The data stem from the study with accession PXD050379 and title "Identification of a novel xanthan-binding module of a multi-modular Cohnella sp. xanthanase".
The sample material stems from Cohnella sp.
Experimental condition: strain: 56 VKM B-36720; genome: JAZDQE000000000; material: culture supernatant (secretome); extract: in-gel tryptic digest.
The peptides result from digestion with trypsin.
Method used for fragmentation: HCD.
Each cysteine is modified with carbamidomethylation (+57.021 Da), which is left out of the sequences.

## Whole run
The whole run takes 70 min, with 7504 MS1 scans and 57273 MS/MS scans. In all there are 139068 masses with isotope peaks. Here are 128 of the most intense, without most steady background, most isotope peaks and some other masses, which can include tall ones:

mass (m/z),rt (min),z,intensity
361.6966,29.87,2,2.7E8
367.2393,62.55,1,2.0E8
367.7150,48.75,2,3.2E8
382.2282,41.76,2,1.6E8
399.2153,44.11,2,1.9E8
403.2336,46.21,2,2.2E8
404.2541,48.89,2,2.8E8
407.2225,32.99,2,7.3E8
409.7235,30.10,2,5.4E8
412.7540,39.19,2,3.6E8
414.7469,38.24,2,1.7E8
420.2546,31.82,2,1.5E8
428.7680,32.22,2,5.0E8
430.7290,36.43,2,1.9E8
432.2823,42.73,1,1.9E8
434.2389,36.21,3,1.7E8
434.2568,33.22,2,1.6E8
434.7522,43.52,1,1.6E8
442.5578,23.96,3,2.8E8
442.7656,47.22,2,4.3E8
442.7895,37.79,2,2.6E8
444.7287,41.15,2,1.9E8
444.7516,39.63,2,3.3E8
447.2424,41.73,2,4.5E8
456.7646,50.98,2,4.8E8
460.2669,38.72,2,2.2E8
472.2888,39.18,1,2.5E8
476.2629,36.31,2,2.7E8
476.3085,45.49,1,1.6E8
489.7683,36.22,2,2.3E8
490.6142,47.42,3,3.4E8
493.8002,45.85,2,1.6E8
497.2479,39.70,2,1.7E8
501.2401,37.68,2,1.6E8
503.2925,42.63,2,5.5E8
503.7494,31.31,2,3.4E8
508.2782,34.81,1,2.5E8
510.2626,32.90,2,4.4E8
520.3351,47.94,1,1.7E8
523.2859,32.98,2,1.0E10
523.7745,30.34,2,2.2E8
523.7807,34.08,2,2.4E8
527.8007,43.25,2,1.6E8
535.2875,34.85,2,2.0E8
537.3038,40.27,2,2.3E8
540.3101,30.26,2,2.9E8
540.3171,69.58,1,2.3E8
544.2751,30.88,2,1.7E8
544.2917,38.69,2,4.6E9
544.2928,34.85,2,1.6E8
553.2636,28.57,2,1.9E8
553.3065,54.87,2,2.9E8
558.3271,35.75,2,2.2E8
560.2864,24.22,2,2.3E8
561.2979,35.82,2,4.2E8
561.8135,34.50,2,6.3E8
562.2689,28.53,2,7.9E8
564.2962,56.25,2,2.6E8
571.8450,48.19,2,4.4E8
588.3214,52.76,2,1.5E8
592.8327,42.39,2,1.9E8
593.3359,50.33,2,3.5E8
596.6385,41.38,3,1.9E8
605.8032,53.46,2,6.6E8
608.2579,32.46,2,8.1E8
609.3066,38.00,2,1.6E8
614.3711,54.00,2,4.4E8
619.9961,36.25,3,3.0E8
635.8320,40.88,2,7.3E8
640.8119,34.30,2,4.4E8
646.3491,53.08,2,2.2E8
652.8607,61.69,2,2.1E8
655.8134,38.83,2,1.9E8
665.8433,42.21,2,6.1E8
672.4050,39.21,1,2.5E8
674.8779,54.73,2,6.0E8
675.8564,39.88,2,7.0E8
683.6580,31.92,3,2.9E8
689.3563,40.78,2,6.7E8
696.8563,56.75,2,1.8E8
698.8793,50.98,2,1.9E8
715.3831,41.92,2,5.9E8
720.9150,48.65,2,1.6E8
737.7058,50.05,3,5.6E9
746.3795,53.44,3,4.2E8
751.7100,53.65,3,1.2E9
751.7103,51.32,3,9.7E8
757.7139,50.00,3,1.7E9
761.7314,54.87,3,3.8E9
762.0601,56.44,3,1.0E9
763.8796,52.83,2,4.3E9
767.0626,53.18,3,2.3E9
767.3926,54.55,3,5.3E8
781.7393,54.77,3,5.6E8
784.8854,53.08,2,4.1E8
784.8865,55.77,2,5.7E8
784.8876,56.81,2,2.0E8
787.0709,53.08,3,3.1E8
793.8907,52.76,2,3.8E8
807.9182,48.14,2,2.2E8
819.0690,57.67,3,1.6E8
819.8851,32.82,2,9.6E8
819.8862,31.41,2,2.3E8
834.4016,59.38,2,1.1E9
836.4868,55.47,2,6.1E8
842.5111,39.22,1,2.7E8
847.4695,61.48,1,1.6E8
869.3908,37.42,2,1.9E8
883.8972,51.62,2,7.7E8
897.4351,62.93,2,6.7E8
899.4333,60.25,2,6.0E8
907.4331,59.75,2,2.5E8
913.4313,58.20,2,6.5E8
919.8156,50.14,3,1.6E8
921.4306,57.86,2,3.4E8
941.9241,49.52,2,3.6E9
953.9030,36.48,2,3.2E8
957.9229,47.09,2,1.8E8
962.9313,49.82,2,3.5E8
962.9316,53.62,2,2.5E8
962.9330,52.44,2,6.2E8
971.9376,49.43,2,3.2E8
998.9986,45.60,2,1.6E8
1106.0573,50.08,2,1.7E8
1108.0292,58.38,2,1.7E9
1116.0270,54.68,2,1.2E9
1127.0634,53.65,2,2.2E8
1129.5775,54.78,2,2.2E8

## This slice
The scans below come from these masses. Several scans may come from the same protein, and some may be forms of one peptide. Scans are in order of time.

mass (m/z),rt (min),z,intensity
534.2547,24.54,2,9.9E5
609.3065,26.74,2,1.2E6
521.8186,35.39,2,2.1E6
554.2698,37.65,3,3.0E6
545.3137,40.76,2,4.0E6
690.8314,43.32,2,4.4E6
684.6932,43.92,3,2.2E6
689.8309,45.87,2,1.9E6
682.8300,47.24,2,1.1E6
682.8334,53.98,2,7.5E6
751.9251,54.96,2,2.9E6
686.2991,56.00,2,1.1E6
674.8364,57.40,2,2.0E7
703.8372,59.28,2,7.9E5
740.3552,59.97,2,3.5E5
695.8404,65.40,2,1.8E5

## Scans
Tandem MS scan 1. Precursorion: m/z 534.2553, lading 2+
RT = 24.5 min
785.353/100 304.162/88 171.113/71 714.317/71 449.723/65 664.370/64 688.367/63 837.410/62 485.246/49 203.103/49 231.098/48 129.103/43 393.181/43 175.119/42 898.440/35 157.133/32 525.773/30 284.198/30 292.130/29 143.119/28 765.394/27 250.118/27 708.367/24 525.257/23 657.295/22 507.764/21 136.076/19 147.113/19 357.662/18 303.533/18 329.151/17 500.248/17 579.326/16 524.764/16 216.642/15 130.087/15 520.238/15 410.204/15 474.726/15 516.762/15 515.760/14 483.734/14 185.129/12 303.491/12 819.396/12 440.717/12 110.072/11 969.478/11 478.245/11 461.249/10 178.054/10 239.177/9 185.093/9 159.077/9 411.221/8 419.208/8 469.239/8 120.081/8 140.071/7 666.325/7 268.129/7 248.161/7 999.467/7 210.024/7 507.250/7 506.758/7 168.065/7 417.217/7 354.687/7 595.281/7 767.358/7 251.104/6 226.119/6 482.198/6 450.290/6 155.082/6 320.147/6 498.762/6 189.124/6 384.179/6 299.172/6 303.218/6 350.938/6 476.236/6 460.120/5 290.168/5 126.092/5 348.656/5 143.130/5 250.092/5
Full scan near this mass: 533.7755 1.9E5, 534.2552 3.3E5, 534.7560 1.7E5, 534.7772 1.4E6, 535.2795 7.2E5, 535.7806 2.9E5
What it could be:
1. TEEEEFKR - 99%
Source protein: Protein translocase subunit SecA (secA, A0ABT6TU30, Cohnella hashimotonis)
Ion assignments: imm F at 120.081, y1 at 175.119, a2 at 203.103, b2 at 231.098, y4++ at 290.168, y2 at 303.218, y5++ at 354.687, y6-H2O++ at 410.204, y6++ at 419.208, y3 at 450.290, y7-H2O++ at 474.726, y7++ at 483.734, precursor-H2O++ at 525.257, y4 at 579.326, y5 at 708.367, y6-H2O at 819.396, y6 at 837.410

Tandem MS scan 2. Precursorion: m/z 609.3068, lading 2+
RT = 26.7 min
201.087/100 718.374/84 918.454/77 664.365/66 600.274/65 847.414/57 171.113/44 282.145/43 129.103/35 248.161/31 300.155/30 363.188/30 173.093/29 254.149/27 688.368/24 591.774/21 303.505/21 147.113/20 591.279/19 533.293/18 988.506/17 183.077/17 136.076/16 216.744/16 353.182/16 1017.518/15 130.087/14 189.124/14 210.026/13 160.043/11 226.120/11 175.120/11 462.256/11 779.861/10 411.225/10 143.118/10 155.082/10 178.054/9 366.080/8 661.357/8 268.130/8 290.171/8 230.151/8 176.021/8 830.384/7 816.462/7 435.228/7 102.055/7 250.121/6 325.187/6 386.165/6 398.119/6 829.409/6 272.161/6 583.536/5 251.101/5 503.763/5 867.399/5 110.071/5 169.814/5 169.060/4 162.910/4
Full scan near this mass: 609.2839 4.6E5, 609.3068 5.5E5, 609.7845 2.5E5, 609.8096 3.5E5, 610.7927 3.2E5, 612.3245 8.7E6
What it could be:
1. EAVAEGQAVDTK - 99%
Source protein: Protein translocase subunit SecA (secA, A0ABT6TU30, Cohnella hashimotonis)
Ion assignments: a1 at 102.055, y1-H2O at 129.103, y1-NH3 at 130.087, internal AV-CO at 143.118, y1 at 147.113, internal AV at 171.113, a2 at 173.093, b2-H2O at 183.077, b2 at 201.087, y2-H2O at 230.151, y2 at 248.161, a3 at 272.161, b3-H2O at 282.145, b3 at 300.155, b4-H2O at 353.182, y3 at 363.188, internal AEGQ at 386.165, y4 at 462.256, y5 at 533.293, y6 at 661.357, y7 at 718.374, y8-H2O at 829.409, y8-NH3 at 830.384, y8 at 847.414, y9 at 918.454, y10 at 1017.518

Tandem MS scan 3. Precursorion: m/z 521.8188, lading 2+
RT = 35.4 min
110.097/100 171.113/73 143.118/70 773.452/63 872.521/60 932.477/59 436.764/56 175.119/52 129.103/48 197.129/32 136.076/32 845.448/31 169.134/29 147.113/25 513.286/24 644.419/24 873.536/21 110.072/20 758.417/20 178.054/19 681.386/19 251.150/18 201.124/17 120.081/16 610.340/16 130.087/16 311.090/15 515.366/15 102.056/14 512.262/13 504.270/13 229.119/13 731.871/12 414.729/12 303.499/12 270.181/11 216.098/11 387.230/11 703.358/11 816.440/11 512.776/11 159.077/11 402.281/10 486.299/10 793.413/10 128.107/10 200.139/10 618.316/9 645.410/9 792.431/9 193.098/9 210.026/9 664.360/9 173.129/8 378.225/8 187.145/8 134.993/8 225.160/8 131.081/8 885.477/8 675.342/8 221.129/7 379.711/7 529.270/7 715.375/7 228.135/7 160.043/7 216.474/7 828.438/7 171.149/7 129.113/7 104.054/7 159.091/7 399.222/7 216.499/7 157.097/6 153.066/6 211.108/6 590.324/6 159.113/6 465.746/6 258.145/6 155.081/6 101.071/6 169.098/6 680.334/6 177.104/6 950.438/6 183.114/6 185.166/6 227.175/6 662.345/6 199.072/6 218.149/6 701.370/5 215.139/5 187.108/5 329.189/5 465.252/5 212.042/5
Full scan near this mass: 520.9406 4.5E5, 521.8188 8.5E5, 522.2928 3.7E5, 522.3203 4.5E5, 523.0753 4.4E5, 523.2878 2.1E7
What it could be:
1. AVVEEIVKR - 99%
Source protein: Protein translocase subunit SecA (secA, A0ABT6TU30, Cohnella hashimotonis)
Ion assignments: imm E at 102.056, imm R at 129.113, a2 at 143.118, b2 at 171.113, y1 at 175.119, b3 at 270.181, y6-H2O++ at 378.225, y6++ at 387.230, b4 at 399.222, y3 at 402.281, y7++ at 436.764, y8++ at 486.299, y4 at 515.366, y6 at 773.452, y7 at 872.521

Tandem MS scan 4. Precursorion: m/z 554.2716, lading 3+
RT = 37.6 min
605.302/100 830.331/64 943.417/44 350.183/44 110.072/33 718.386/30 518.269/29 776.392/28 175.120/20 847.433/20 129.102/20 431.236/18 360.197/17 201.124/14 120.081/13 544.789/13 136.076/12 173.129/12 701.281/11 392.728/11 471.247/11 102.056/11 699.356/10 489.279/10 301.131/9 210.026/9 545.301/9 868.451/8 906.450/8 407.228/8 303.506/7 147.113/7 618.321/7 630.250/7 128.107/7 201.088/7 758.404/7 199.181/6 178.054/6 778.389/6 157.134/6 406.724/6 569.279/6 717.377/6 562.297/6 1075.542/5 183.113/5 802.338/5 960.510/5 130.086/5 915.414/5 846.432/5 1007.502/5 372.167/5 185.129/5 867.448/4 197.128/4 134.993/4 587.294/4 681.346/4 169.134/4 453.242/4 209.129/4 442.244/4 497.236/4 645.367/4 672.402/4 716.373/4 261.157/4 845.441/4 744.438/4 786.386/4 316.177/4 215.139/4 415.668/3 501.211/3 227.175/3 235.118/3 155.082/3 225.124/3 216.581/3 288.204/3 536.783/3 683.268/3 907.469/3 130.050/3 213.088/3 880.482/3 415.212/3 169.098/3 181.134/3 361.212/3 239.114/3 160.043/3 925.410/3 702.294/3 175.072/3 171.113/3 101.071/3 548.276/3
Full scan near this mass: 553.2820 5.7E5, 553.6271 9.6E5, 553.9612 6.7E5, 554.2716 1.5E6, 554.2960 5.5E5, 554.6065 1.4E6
What it could be:
1. YHAEEAEIISSAGQR - 99%
Source protein: Protein translocase subunit SecA (secA, A0ABT6TU30, Cohnella hashimotonis)
Ion assignments: imm Q at 101.071, imm E at 102.056, imm H at 110.072, imm Y at 136.076, internal IS-CO at 173.129, internal SS at 175.072, y1 at 175.120, internal IS-H2O at 183.113, internal II-CO at 199.181, internal AE at 201.088, internal IS at 201.124, internal II at 227.175, b2 at 301.131, y3 at 360.197, b3 at 372.167, y8-H2O++ at 407.228, b7++ at 415.668, y4 at 431.236, b4 at 501.211, y5 at 518.269, y6-H2O at 587.294, y6 at 605.302, b5 at 630.250, y7 at 718.386, a7 at 802.338, b7 at 830.331, b8-H2O at 925.410, b8 at 943.417, y9 at 960.510

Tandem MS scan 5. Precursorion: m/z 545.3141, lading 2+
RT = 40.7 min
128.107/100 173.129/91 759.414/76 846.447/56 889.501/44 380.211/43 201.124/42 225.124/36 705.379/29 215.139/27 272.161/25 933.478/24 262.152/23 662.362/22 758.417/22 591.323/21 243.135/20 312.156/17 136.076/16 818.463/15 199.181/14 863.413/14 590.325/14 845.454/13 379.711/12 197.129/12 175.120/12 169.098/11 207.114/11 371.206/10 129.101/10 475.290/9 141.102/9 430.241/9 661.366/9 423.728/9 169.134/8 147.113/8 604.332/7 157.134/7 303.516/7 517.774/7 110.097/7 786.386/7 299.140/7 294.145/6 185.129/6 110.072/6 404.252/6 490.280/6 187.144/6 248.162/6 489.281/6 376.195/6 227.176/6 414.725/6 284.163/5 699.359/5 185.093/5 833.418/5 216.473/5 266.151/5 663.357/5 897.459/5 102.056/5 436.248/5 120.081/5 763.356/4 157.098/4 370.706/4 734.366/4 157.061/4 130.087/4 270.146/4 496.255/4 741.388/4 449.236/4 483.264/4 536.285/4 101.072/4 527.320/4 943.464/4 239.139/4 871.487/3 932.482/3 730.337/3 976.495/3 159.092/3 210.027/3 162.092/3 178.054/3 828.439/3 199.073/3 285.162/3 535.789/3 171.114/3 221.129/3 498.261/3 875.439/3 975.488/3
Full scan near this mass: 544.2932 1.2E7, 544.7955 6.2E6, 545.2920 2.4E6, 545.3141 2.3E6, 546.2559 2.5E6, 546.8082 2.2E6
What it could be:
1. SIALTEAGVTK - 99%
Source protein: Protein translocase subunit SecA (secA, A0ABT6TU30, Cohnella hashimotonis)
Ion assignments: imm E at 102.056, y1-H2O at 129.101, y1-NH3 at 130.087, y1 at 147.113, a2 at 173.129, b2 at 201.124, y2 at 248.162, b3 at 272.161, y4 at 404.252, y9-H2O++ at 436.248, y5 at 475.290, y6 at 604.332, y7 at 705.379, y8 at 818.463, y9-H2O at 871.487, y9 at 889.501

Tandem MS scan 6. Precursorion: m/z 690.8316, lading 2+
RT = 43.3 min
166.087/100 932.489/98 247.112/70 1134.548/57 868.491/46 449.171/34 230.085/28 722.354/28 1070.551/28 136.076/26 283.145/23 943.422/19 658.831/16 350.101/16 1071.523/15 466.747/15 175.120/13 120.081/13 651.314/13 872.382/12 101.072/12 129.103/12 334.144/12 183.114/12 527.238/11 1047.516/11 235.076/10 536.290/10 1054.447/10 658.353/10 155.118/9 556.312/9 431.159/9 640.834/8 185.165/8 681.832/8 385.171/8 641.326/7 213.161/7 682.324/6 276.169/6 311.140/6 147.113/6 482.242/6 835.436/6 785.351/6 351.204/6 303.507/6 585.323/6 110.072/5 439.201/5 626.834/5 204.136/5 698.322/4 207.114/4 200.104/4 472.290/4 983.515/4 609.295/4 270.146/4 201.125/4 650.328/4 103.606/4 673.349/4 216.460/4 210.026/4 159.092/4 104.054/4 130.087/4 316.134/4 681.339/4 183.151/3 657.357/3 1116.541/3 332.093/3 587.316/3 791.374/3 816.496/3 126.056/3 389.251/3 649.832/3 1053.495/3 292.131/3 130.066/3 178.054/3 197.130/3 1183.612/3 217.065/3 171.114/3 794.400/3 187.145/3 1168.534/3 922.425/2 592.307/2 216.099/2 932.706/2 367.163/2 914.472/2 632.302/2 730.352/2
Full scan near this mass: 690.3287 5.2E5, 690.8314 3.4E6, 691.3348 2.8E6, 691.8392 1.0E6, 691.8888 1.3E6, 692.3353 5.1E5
What it could be:
1. VM(ox)SDPIADM(ox)LTR - 99%
Source protein: Small ribosomal subunit protein uS8 (rpsH, A0A3D9HUC9, Cohnella phaseoli)
Ion assignments: imm M at 104.054, y1 at 175.120, b2-CH4SO at 183.114, b2 at 247.112, b3-CH4SO at 270.146, y2 at 276.169, b3-H2O at 316.134, internal M(ox)SD-H2O at 332.093, b3 at 334.144, internal M(ox)SD at 350.101, b4-CH4SO at 385.171, y3 at 389.251, b4-H2O at 431.159, b4 at 449.171, y8++ at 466.747, y4-CH4SO at 472.290, y4 at 536.290, y5-CH4SO at 587.316, y5 at 651.314, y6-CH4SO at 658.353, precursor-CH4SO++ at 658.831, precursor-H2O++ at 681.832, precursor-NH3++ at 682.324, y6 at 722.354, b7 at 730.352, y7 at 835.436, y8-CH4SO at 868.491, y8-H2O at 914.472, y8 at 932.489, y9-CH4SO at 983.515, y9 at 1047.516, y10-CH4SO at 1070.551, y10-H2O at 1116.541, y10 at 1134.548

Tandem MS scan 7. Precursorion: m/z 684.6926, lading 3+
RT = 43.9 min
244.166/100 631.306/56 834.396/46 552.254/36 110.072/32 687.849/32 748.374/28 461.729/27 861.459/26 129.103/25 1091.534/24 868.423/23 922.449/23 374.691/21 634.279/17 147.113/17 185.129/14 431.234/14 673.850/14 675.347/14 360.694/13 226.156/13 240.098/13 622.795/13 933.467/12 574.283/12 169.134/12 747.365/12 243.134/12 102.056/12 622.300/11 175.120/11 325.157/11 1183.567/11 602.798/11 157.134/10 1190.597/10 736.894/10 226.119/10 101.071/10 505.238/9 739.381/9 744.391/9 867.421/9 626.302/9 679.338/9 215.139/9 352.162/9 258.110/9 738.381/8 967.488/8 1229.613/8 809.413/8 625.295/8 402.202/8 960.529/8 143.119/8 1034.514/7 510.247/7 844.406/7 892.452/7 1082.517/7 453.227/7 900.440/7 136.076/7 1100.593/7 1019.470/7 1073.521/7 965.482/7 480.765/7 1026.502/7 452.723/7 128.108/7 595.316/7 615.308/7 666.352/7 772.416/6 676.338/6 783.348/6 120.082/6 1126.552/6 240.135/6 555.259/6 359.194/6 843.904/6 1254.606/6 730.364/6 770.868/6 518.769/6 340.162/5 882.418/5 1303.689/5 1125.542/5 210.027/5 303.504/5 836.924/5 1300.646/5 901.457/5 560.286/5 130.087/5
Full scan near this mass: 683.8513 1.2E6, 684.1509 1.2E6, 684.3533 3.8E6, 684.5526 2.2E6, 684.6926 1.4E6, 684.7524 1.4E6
What it could be:
1. HQTGQPVLVGTVSIENSER picked at isotope +1 - 99%
Source protein: Protein translocase subunit SecA (secA, A0ABT6TU30, Cohnella hashimotonis)
Ion assignments: imm Q at 101.071, imm E at 102.056, imm H at 110.072, y1 at 175.120, b6++ at 325.157, b7++ at 374.691, b8++ at 431.234, b9++ at 480.765, y4 at 505.238, b5 at 552.254, y5 at 634.279, b7-H2O at 730.364, y6 at 747.365, b7 at 748.374, y7 at 834.396, b8 at 861.459, y8 at 933.467, b9 at 960.529, y9 at 1034.514, y10-H2O at 1073.521, y10 at 1091.534, b11-H2O at 1100.593, y11 at 1190.597, y12 at 1303.689

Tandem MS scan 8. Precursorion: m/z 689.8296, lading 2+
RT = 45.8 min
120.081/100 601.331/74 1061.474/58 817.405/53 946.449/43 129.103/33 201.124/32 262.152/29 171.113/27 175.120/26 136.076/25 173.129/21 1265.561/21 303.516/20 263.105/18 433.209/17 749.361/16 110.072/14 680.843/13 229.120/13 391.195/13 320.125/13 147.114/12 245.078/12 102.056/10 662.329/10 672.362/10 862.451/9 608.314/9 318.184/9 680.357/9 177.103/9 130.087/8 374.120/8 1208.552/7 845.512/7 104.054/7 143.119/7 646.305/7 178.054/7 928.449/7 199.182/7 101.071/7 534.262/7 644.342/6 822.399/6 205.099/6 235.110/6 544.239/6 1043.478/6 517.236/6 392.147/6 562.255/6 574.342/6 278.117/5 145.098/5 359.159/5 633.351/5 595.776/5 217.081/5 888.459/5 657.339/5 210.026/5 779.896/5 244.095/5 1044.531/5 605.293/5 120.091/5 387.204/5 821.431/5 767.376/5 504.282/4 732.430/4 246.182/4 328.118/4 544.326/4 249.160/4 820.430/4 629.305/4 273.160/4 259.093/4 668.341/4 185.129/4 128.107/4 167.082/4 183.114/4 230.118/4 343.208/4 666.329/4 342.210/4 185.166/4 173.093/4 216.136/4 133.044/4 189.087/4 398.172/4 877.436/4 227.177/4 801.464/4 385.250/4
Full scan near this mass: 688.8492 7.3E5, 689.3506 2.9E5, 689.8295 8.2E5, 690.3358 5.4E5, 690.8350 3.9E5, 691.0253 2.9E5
What it could be: no confident match

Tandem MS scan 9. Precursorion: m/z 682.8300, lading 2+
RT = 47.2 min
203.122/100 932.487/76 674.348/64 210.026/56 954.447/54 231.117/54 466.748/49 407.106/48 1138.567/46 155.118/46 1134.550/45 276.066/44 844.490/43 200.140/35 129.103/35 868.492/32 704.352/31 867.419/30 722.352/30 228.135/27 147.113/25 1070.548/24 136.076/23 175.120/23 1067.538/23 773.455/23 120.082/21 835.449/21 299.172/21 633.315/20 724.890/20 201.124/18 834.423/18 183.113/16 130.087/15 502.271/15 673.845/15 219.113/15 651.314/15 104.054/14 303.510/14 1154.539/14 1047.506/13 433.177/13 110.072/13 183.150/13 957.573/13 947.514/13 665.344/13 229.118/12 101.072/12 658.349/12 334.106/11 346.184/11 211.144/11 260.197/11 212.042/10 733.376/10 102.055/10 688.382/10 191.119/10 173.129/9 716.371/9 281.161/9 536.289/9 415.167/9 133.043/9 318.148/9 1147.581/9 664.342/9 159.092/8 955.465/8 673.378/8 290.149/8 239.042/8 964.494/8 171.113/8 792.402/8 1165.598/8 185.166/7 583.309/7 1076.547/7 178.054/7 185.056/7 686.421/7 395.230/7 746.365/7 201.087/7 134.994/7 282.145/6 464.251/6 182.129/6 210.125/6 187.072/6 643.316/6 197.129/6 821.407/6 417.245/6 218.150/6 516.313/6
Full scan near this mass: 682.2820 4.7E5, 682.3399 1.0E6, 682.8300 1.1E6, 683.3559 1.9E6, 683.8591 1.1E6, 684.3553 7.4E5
Compared with scan 6, the neutral mass is about 16.00 Da lighter. Shared peaks include that scan's y1, y4, y5, y6, y8, y8++, y9 and y10. Shifted by that mass: scan 6's b3 to 318.148, b4 to 433.177.
What it could be:
1. VMSDPIADM(ox)LTR - 90%
Source protein: Small ribosomal subunit protein uS8 (rpsH, A0A3D9HUC9, Cohnella phaseoli)
Ion assignments: imm M at 104.054, y1 at 175.120, a2 at 203.122, b2 at 231.117, b3 at 318.148, internal MSD at 334.106, b4-H2O at 415.167, b4 at 433.177, y8++ at 466.748, y4 at 536.289, b6 at 643.316, y5 at 651.314, y6-CH4SO at 658.349, y6 at 722.352, y8-CH4SO at 868.492, y8 at 932.487, y9 at 1047.506, y10-CH4SO at 1070.548, y10 at 1134.550

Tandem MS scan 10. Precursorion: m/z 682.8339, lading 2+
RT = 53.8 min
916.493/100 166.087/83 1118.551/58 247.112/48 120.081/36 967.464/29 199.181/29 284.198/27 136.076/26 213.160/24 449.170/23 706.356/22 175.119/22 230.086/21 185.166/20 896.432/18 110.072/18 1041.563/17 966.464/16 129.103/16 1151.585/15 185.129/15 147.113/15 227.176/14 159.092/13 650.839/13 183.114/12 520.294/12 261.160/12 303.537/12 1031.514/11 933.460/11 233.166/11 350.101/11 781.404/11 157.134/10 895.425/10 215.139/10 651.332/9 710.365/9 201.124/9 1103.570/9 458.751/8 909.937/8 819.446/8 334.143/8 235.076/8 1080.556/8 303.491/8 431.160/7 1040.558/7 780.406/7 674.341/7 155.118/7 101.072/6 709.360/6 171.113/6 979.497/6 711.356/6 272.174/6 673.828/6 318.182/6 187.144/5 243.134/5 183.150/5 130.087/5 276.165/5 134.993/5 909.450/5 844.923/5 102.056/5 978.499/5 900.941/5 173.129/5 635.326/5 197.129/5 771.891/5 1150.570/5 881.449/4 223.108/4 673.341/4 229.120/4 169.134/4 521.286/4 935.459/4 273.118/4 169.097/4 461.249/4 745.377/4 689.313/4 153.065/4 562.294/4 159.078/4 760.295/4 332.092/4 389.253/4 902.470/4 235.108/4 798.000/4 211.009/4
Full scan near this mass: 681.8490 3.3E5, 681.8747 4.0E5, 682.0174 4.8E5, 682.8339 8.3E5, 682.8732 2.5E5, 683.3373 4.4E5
Relative to scan 6, the neutral mass is about 16.00 Da lighter. Shared peaks include scan 6's b2, b3, b4, y1, y2 and y3. Shifted by that mass, divided by the ion's charge: that scan's y4 to 520.294, y6 to 706.356, y7 to 819.446, y8 to 916.493, y8++ to 458.751.
What it could be:
1. VM(ox)SDPIADMLTR - 99%
Source protein: Small ribosomal subunit protein uS8 (rpsH, A0A3D9HUC9, Cohnella phaseoli)
Ion assignments: y1 at 175.119, b2-CH4SO at 183.114, b2 at 247.112, y2 at 276.165, internal M(ox)SD-H2O at 332.092, b3 at 334.143, internal M(ox)SD at 350.101, y3 at 389.253, b4-H2O at 431.160, b4 at 449.170, y8++ at 458.751, y4 at 520.294, precursor-H2O++ at 673.828, y6 at 706.356, y7 at 819.446, y8 at 916.493, y9 at 1031.514, y10 at 1118.551

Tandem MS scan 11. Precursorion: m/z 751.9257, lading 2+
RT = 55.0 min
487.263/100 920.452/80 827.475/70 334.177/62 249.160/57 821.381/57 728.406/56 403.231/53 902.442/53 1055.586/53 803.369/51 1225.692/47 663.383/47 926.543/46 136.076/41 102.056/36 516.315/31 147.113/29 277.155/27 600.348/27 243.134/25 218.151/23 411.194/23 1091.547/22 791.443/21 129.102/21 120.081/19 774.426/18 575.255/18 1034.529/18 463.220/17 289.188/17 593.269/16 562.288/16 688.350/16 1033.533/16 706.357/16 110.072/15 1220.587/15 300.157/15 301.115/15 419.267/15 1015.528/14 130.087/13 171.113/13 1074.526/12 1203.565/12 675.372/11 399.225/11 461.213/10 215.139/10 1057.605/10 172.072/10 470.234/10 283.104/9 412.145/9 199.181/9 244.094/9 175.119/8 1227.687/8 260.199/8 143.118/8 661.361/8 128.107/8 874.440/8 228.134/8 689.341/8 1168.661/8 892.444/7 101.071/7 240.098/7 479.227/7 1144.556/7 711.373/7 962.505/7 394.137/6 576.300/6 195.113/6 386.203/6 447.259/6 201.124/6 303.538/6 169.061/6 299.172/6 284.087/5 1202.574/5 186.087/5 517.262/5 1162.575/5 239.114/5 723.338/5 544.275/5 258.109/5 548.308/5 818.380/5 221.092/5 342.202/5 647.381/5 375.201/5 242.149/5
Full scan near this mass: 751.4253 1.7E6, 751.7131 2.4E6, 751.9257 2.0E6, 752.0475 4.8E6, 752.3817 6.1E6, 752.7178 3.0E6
What it could be:
1. IYGLEVVQIPTNR picked at isotope +1 - 99%
Source protein: Protein translocase subunit SecA (secA, A0ABT6TU30, Cohnella hashimotonis)
Ion assignments: imm Q at 101.071, imm E at 102.056, imm Y at 136.076, y1 at 175.119, a2 at 249.160, b2 at 277.155, internal GLE at 300.157, b3 at 334.177, internal LEV at 342.202, internal GLEV at 399.225, a4 at 419.267, b4 at 447.259, internal YGLE at 463.220, y4-NH3 at 470.234, y4 at 487.263, a5 at 548.308, b5 at 576.300, y5 at 600.348, a6 at 647.381, b6 at 675.372, y6-NH3 at 711.373, y6 at 728.406, y7 at 827.475, y8 at 926.543, y9 at 1055.586, y10 at 1168.661, y11 at 1225.692

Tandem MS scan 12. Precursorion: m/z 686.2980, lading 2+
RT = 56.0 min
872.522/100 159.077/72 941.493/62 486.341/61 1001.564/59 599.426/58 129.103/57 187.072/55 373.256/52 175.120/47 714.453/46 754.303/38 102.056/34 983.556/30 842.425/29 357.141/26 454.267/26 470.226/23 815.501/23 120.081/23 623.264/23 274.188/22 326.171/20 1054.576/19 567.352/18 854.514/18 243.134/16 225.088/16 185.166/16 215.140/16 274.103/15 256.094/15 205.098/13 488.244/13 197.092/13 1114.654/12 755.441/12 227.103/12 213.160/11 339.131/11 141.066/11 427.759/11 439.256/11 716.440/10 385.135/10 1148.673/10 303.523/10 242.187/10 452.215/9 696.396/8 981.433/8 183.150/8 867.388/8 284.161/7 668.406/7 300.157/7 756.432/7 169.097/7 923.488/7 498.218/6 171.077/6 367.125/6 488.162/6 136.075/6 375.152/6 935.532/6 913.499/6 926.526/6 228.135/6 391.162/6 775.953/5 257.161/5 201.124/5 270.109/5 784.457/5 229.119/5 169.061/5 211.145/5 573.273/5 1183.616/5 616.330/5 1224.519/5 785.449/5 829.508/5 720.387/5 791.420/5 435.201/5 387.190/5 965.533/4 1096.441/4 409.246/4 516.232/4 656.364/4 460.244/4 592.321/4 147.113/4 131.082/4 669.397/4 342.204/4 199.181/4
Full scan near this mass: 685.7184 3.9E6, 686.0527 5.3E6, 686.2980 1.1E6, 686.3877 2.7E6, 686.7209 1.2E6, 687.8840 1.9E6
What it could be:
1. FGADNIMGMMER - 90%
Source protein: Protein translocase subunit SecA (secA, A0ABT6TU30, Cohnella hashimotonis)
Ion assignments: imm E at 102.056, imm F at 120.081, y1 at 175.120, b2 at 205.098, b4 at 391.162, y3 at 435.201, y5 at 623.264, y6 at 754.303, y7 at 867.388, y8 at 981.433, y11 at 1224.519
Probable co-eluting peptide: DASTLKPEVLEGTDLIVVR (3+), giving b2 at 187.072, b3 at 274.103, y2 at 274.188, y3 at 373.256, b4 at 375.152, y4 at 486.341, y5 at 599.426, b6 at 616.330, y6 at 714.453, y7 at 815.501, b8 at 842.425, y8 at 872.522, b9 at 941.493, y9 at 1001.564, b10 at 1054.576, y10 at 1114.654, b11 at 1183.616

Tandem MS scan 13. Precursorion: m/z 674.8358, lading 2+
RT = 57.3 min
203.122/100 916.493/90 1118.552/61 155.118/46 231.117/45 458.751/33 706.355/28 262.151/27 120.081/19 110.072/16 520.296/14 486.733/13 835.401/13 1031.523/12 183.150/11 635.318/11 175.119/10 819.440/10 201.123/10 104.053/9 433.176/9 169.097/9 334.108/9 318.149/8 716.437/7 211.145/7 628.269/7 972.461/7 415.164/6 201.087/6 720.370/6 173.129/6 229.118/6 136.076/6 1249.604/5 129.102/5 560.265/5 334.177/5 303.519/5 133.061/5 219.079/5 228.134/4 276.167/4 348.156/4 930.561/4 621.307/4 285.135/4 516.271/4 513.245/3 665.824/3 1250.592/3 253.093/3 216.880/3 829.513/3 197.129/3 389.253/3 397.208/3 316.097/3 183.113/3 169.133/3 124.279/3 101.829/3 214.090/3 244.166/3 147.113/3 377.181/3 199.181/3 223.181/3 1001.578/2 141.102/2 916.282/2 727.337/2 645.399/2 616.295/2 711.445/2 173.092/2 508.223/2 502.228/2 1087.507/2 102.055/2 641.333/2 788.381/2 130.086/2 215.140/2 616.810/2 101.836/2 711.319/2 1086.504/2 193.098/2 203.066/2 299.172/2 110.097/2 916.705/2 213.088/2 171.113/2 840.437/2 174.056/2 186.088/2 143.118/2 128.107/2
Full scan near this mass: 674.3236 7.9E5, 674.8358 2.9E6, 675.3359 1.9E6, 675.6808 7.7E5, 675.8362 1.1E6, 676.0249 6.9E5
Against scan 9, the neutral mass is about 15.99 Da lighter. Recurring here: that scan's b2, b3, b4 and y1. Moved by the same mass, divided by the ion's charge: scan 9's y4 to 520.296, y5 to 635.318, y6 to 706.355, y8 to 916.493, y8++ to 458.751.
What it could be:
1. VMSDPIADMLTR - 99%
Source protein: Small ribosomal subunit protein uS8 (rpsH, A0A3D9HUC9, Cohnella phaseoli)
Ion assignments: imm M at 104.053, y1 at 175.119, internal PI-CO at 183.150, internal LT-H2O at 197.129, internal SD at 203.066, a2 at 203.122, internal PI at 211.145, internal DP at 213.088, internal LT at 215.140, internal MS at 219.079, b2 at 231.117, y2 at 276.167, internal MSD-H2O at 316.097, b3 at 318.149, internal MSD at 334.108, y3 at 389.253, internal DPIA at 397.208, b4-H2O at 415.164, b4 at 433.176, y8++ at 458.751, y4 at 520.296, y11-H2O++ at 616.295, y5 at 635.318, internal PIADML at 641.333, precursor-H2O++ at 665.824, y6 at 706.355, y7 at 819.440, y8 at 916.493, y9 at 1031.523, y10 at 1118.552, y11 at 1249.604

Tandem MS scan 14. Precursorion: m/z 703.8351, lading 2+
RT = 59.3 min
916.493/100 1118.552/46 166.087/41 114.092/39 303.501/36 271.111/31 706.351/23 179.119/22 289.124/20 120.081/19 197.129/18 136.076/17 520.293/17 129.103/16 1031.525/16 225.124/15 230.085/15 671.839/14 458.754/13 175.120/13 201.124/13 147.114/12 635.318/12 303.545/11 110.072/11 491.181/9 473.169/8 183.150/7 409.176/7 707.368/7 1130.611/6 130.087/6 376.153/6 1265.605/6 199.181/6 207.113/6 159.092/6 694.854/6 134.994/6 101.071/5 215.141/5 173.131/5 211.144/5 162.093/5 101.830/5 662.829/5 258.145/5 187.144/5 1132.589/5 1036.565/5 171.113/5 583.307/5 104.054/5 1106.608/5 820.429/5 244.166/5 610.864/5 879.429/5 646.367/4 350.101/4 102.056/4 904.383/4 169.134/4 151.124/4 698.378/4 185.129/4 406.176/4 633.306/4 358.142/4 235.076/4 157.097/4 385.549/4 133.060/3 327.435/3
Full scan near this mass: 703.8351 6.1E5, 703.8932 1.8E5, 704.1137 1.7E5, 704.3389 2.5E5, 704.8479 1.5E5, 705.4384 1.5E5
Compared with scan 10, this peptide measures about 42.00 Da heavier. The peaks in common include that scan's y1, y4, y6, y8, y8++, y9 and y10. Shifted by that mass: scan 10's b3 to 376.153, b4 to 491.181.
What it could be:
1. (ac)-VM(ox)SDPIADMLTR - 90%
Source protein: Small ribosomal subunit protein uS8 (rpsH, A0A3D9HUC9, Cohnella phaseoli)
Ion assignments: imm M at 104.054, a1 at 114.092, y1 at 175.120, internal PI-CO at 183.150, internal IA at 185.129, internal LT-CO at 187.144, internal LT-H2O at 197.129, internal PI at 211.144, internal LT at 215.141, b2-CH4SO at 225.124, internal M(ox)S at 235.076, b2-H2O at 271.111, b2 at 289.124, internal M(ox)SD at 350.101, b3-H2O at 358.142, b3 at 376.153, y8++ at 458.754, b4-H2O at 473.169, b4 at 491.181, y4 at 520.293, y11++ at 633.306, y5 at 635.318, precursor-CH4SO++ at 671.839, y6 at 706.351, y8 at 916.493, y9 at 1031.525, y10 at 1118.552, y11 at 1265.605

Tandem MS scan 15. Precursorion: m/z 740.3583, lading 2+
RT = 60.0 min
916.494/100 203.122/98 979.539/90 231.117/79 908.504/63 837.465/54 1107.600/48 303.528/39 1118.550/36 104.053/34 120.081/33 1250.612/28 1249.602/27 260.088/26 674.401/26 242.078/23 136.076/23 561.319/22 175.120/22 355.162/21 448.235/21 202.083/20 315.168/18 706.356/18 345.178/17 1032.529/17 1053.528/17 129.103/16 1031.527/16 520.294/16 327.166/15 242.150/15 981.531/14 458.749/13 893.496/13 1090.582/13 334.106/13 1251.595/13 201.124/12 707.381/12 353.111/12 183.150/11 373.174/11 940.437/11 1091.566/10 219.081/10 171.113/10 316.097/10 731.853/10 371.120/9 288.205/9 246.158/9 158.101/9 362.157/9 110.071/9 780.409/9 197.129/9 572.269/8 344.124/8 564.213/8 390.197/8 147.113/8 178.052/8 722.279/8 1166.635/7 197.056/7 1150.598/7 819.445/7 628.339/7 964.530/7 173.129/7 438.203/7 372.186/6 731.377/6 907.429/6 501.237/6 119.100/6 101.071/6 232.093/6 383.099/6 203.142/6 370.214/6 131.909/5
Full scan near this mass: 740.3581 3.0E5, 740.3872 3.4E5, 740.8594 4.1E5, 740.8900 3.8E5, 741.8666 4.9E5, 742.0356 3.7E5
Against scan 13, the neutral mass is about 131.05 Da heavier. Shared peaks include that scan's y4, y6, y7, y8, y8++, y9, y10 and y11. Moved by the same mass: that scan's b2 to 362.157 (b3 here), b4 to 564.213 (b5 here).
What it could be:
1. MVMSDPIADMLTR - 99%
Source protein: Small ribosomal subunit protein uS8 (rpsH, A0A3D9HUC9, Cohnella phaseoli)
Ion assignments: imm M at 104.053, y1 at 175.120, a2 at 203.122, b2 at 231.117, internal MSD-H2O at 316.097, internal MSD at 334.106, b3 at 362.157, y8++ at 458.749, y4 at 520.294, b5 at 564.213, y6 at 706.356, precursor-NH3++ at 731.853, y7 at 819.445, y8 at 916.494, y9 at 1031.527, y9 isotope at 1032.529, y10 at 1118.550, y11 at 1249.602, y11 isotope at 1250.612

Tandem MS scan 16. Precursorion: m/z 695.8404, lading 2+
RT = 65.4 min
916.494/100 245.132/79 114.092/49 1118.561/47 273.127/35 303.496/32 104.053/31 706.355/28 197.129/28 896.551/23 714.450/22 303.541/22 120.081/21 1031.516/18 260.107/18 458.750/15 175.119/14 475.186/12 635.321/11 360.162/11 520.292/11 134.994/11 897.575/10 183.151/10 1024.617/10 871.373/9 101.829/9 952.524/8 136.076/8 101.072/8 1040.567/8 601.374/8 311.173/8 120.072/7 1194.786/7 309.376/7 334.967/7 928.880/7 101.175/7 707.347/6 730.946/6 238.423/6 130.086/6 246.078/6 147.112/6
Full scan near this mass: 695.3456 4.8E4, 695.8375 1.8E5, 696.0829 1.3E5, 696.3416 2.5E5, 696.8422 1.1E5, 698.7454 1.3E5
Relative to scan 14, the neutral mass is about 15.99 Da lighter. Shared peaks include that scan's y1, y4, y5, y6, y8, y8++, y9 and y10. Shifted by that mass: scan 14's b2 to 273.127, b3 to 360.162, b4 to 475.186.
What it could be:
1. (ac)-VMSDPIADMLTR - 99%
Source protein: Small ribosomal subunit protein uS8 (rpsH, A0A3D9HUC9, Cohnella phaseoli)
Ion assignments: imm M at 104.053, a1 at 114.092, y1 at 175.119, a2 at 245.132, b2 at 273.127, b3 at 360.162, y8++ at 458.750, b4 at 475.186, y4 at 520.292, y5 at 635.321, y6 at 706.355, y8 at 916.494, y9 at 1031.516, y10 at 1118.561

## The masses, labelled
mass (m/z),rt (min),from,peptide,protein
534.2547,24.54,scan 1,TEEEEFKR,secA
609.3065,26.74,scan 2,EAVAEGQAVDTK,secA
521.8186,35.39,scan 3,AVVEEIVKR,secA
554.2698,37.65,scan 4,YHAEEAEIISSAGQR,secA
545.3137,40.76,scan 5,SIALTEAGVTK,secA
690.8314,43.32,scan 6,VM(ox)SDPIADM(ox)LTR,rpsH
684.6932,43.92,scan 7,HQTGQPVLVGTVSIENSER picked at isotope +1,secA
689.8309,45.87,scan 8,not assigned,-
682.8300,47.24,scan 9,VMSDPIADM(ox)LTR,rpsH
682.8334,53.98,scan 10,VM(ox)SDPIADMLTR,rpsH
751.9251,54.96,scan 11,IYGLEVVQIPTNR picked at isotope +1,secA
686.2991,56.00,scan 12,FGADNIMGMMER,secA
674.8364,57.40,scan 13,VMSDPIADMLTR,rpsH
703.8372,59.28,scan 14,(ac)-VM(ox)SDPIADMLTR,rpsH
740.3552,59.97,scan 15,MVMSDPIADMLTR,rpsH
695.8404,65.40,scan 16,(ac)-VMSDPIADMLTR,rpsH

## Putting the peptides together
- Scans 1, 2, 3, 4, 5, 7, 11 and 12: 8 peptides of Protein translocase subunit SecA (secA, A0ABT6TU30, Cohnella hashimotonis). These scans cover residues 260-270, 378-398, 419-446, 465-479, 551-562 and 789-800 of its 838 residues.
- Scans 6, 9, 10, 13, 14, 15 and 16: 2 peptides of Small ribosomal subunit protein uS8 (rpsH, A0A3D9HUC9, Cohnella phaseoli). These scans cover residues 1-13 of its 132 residues.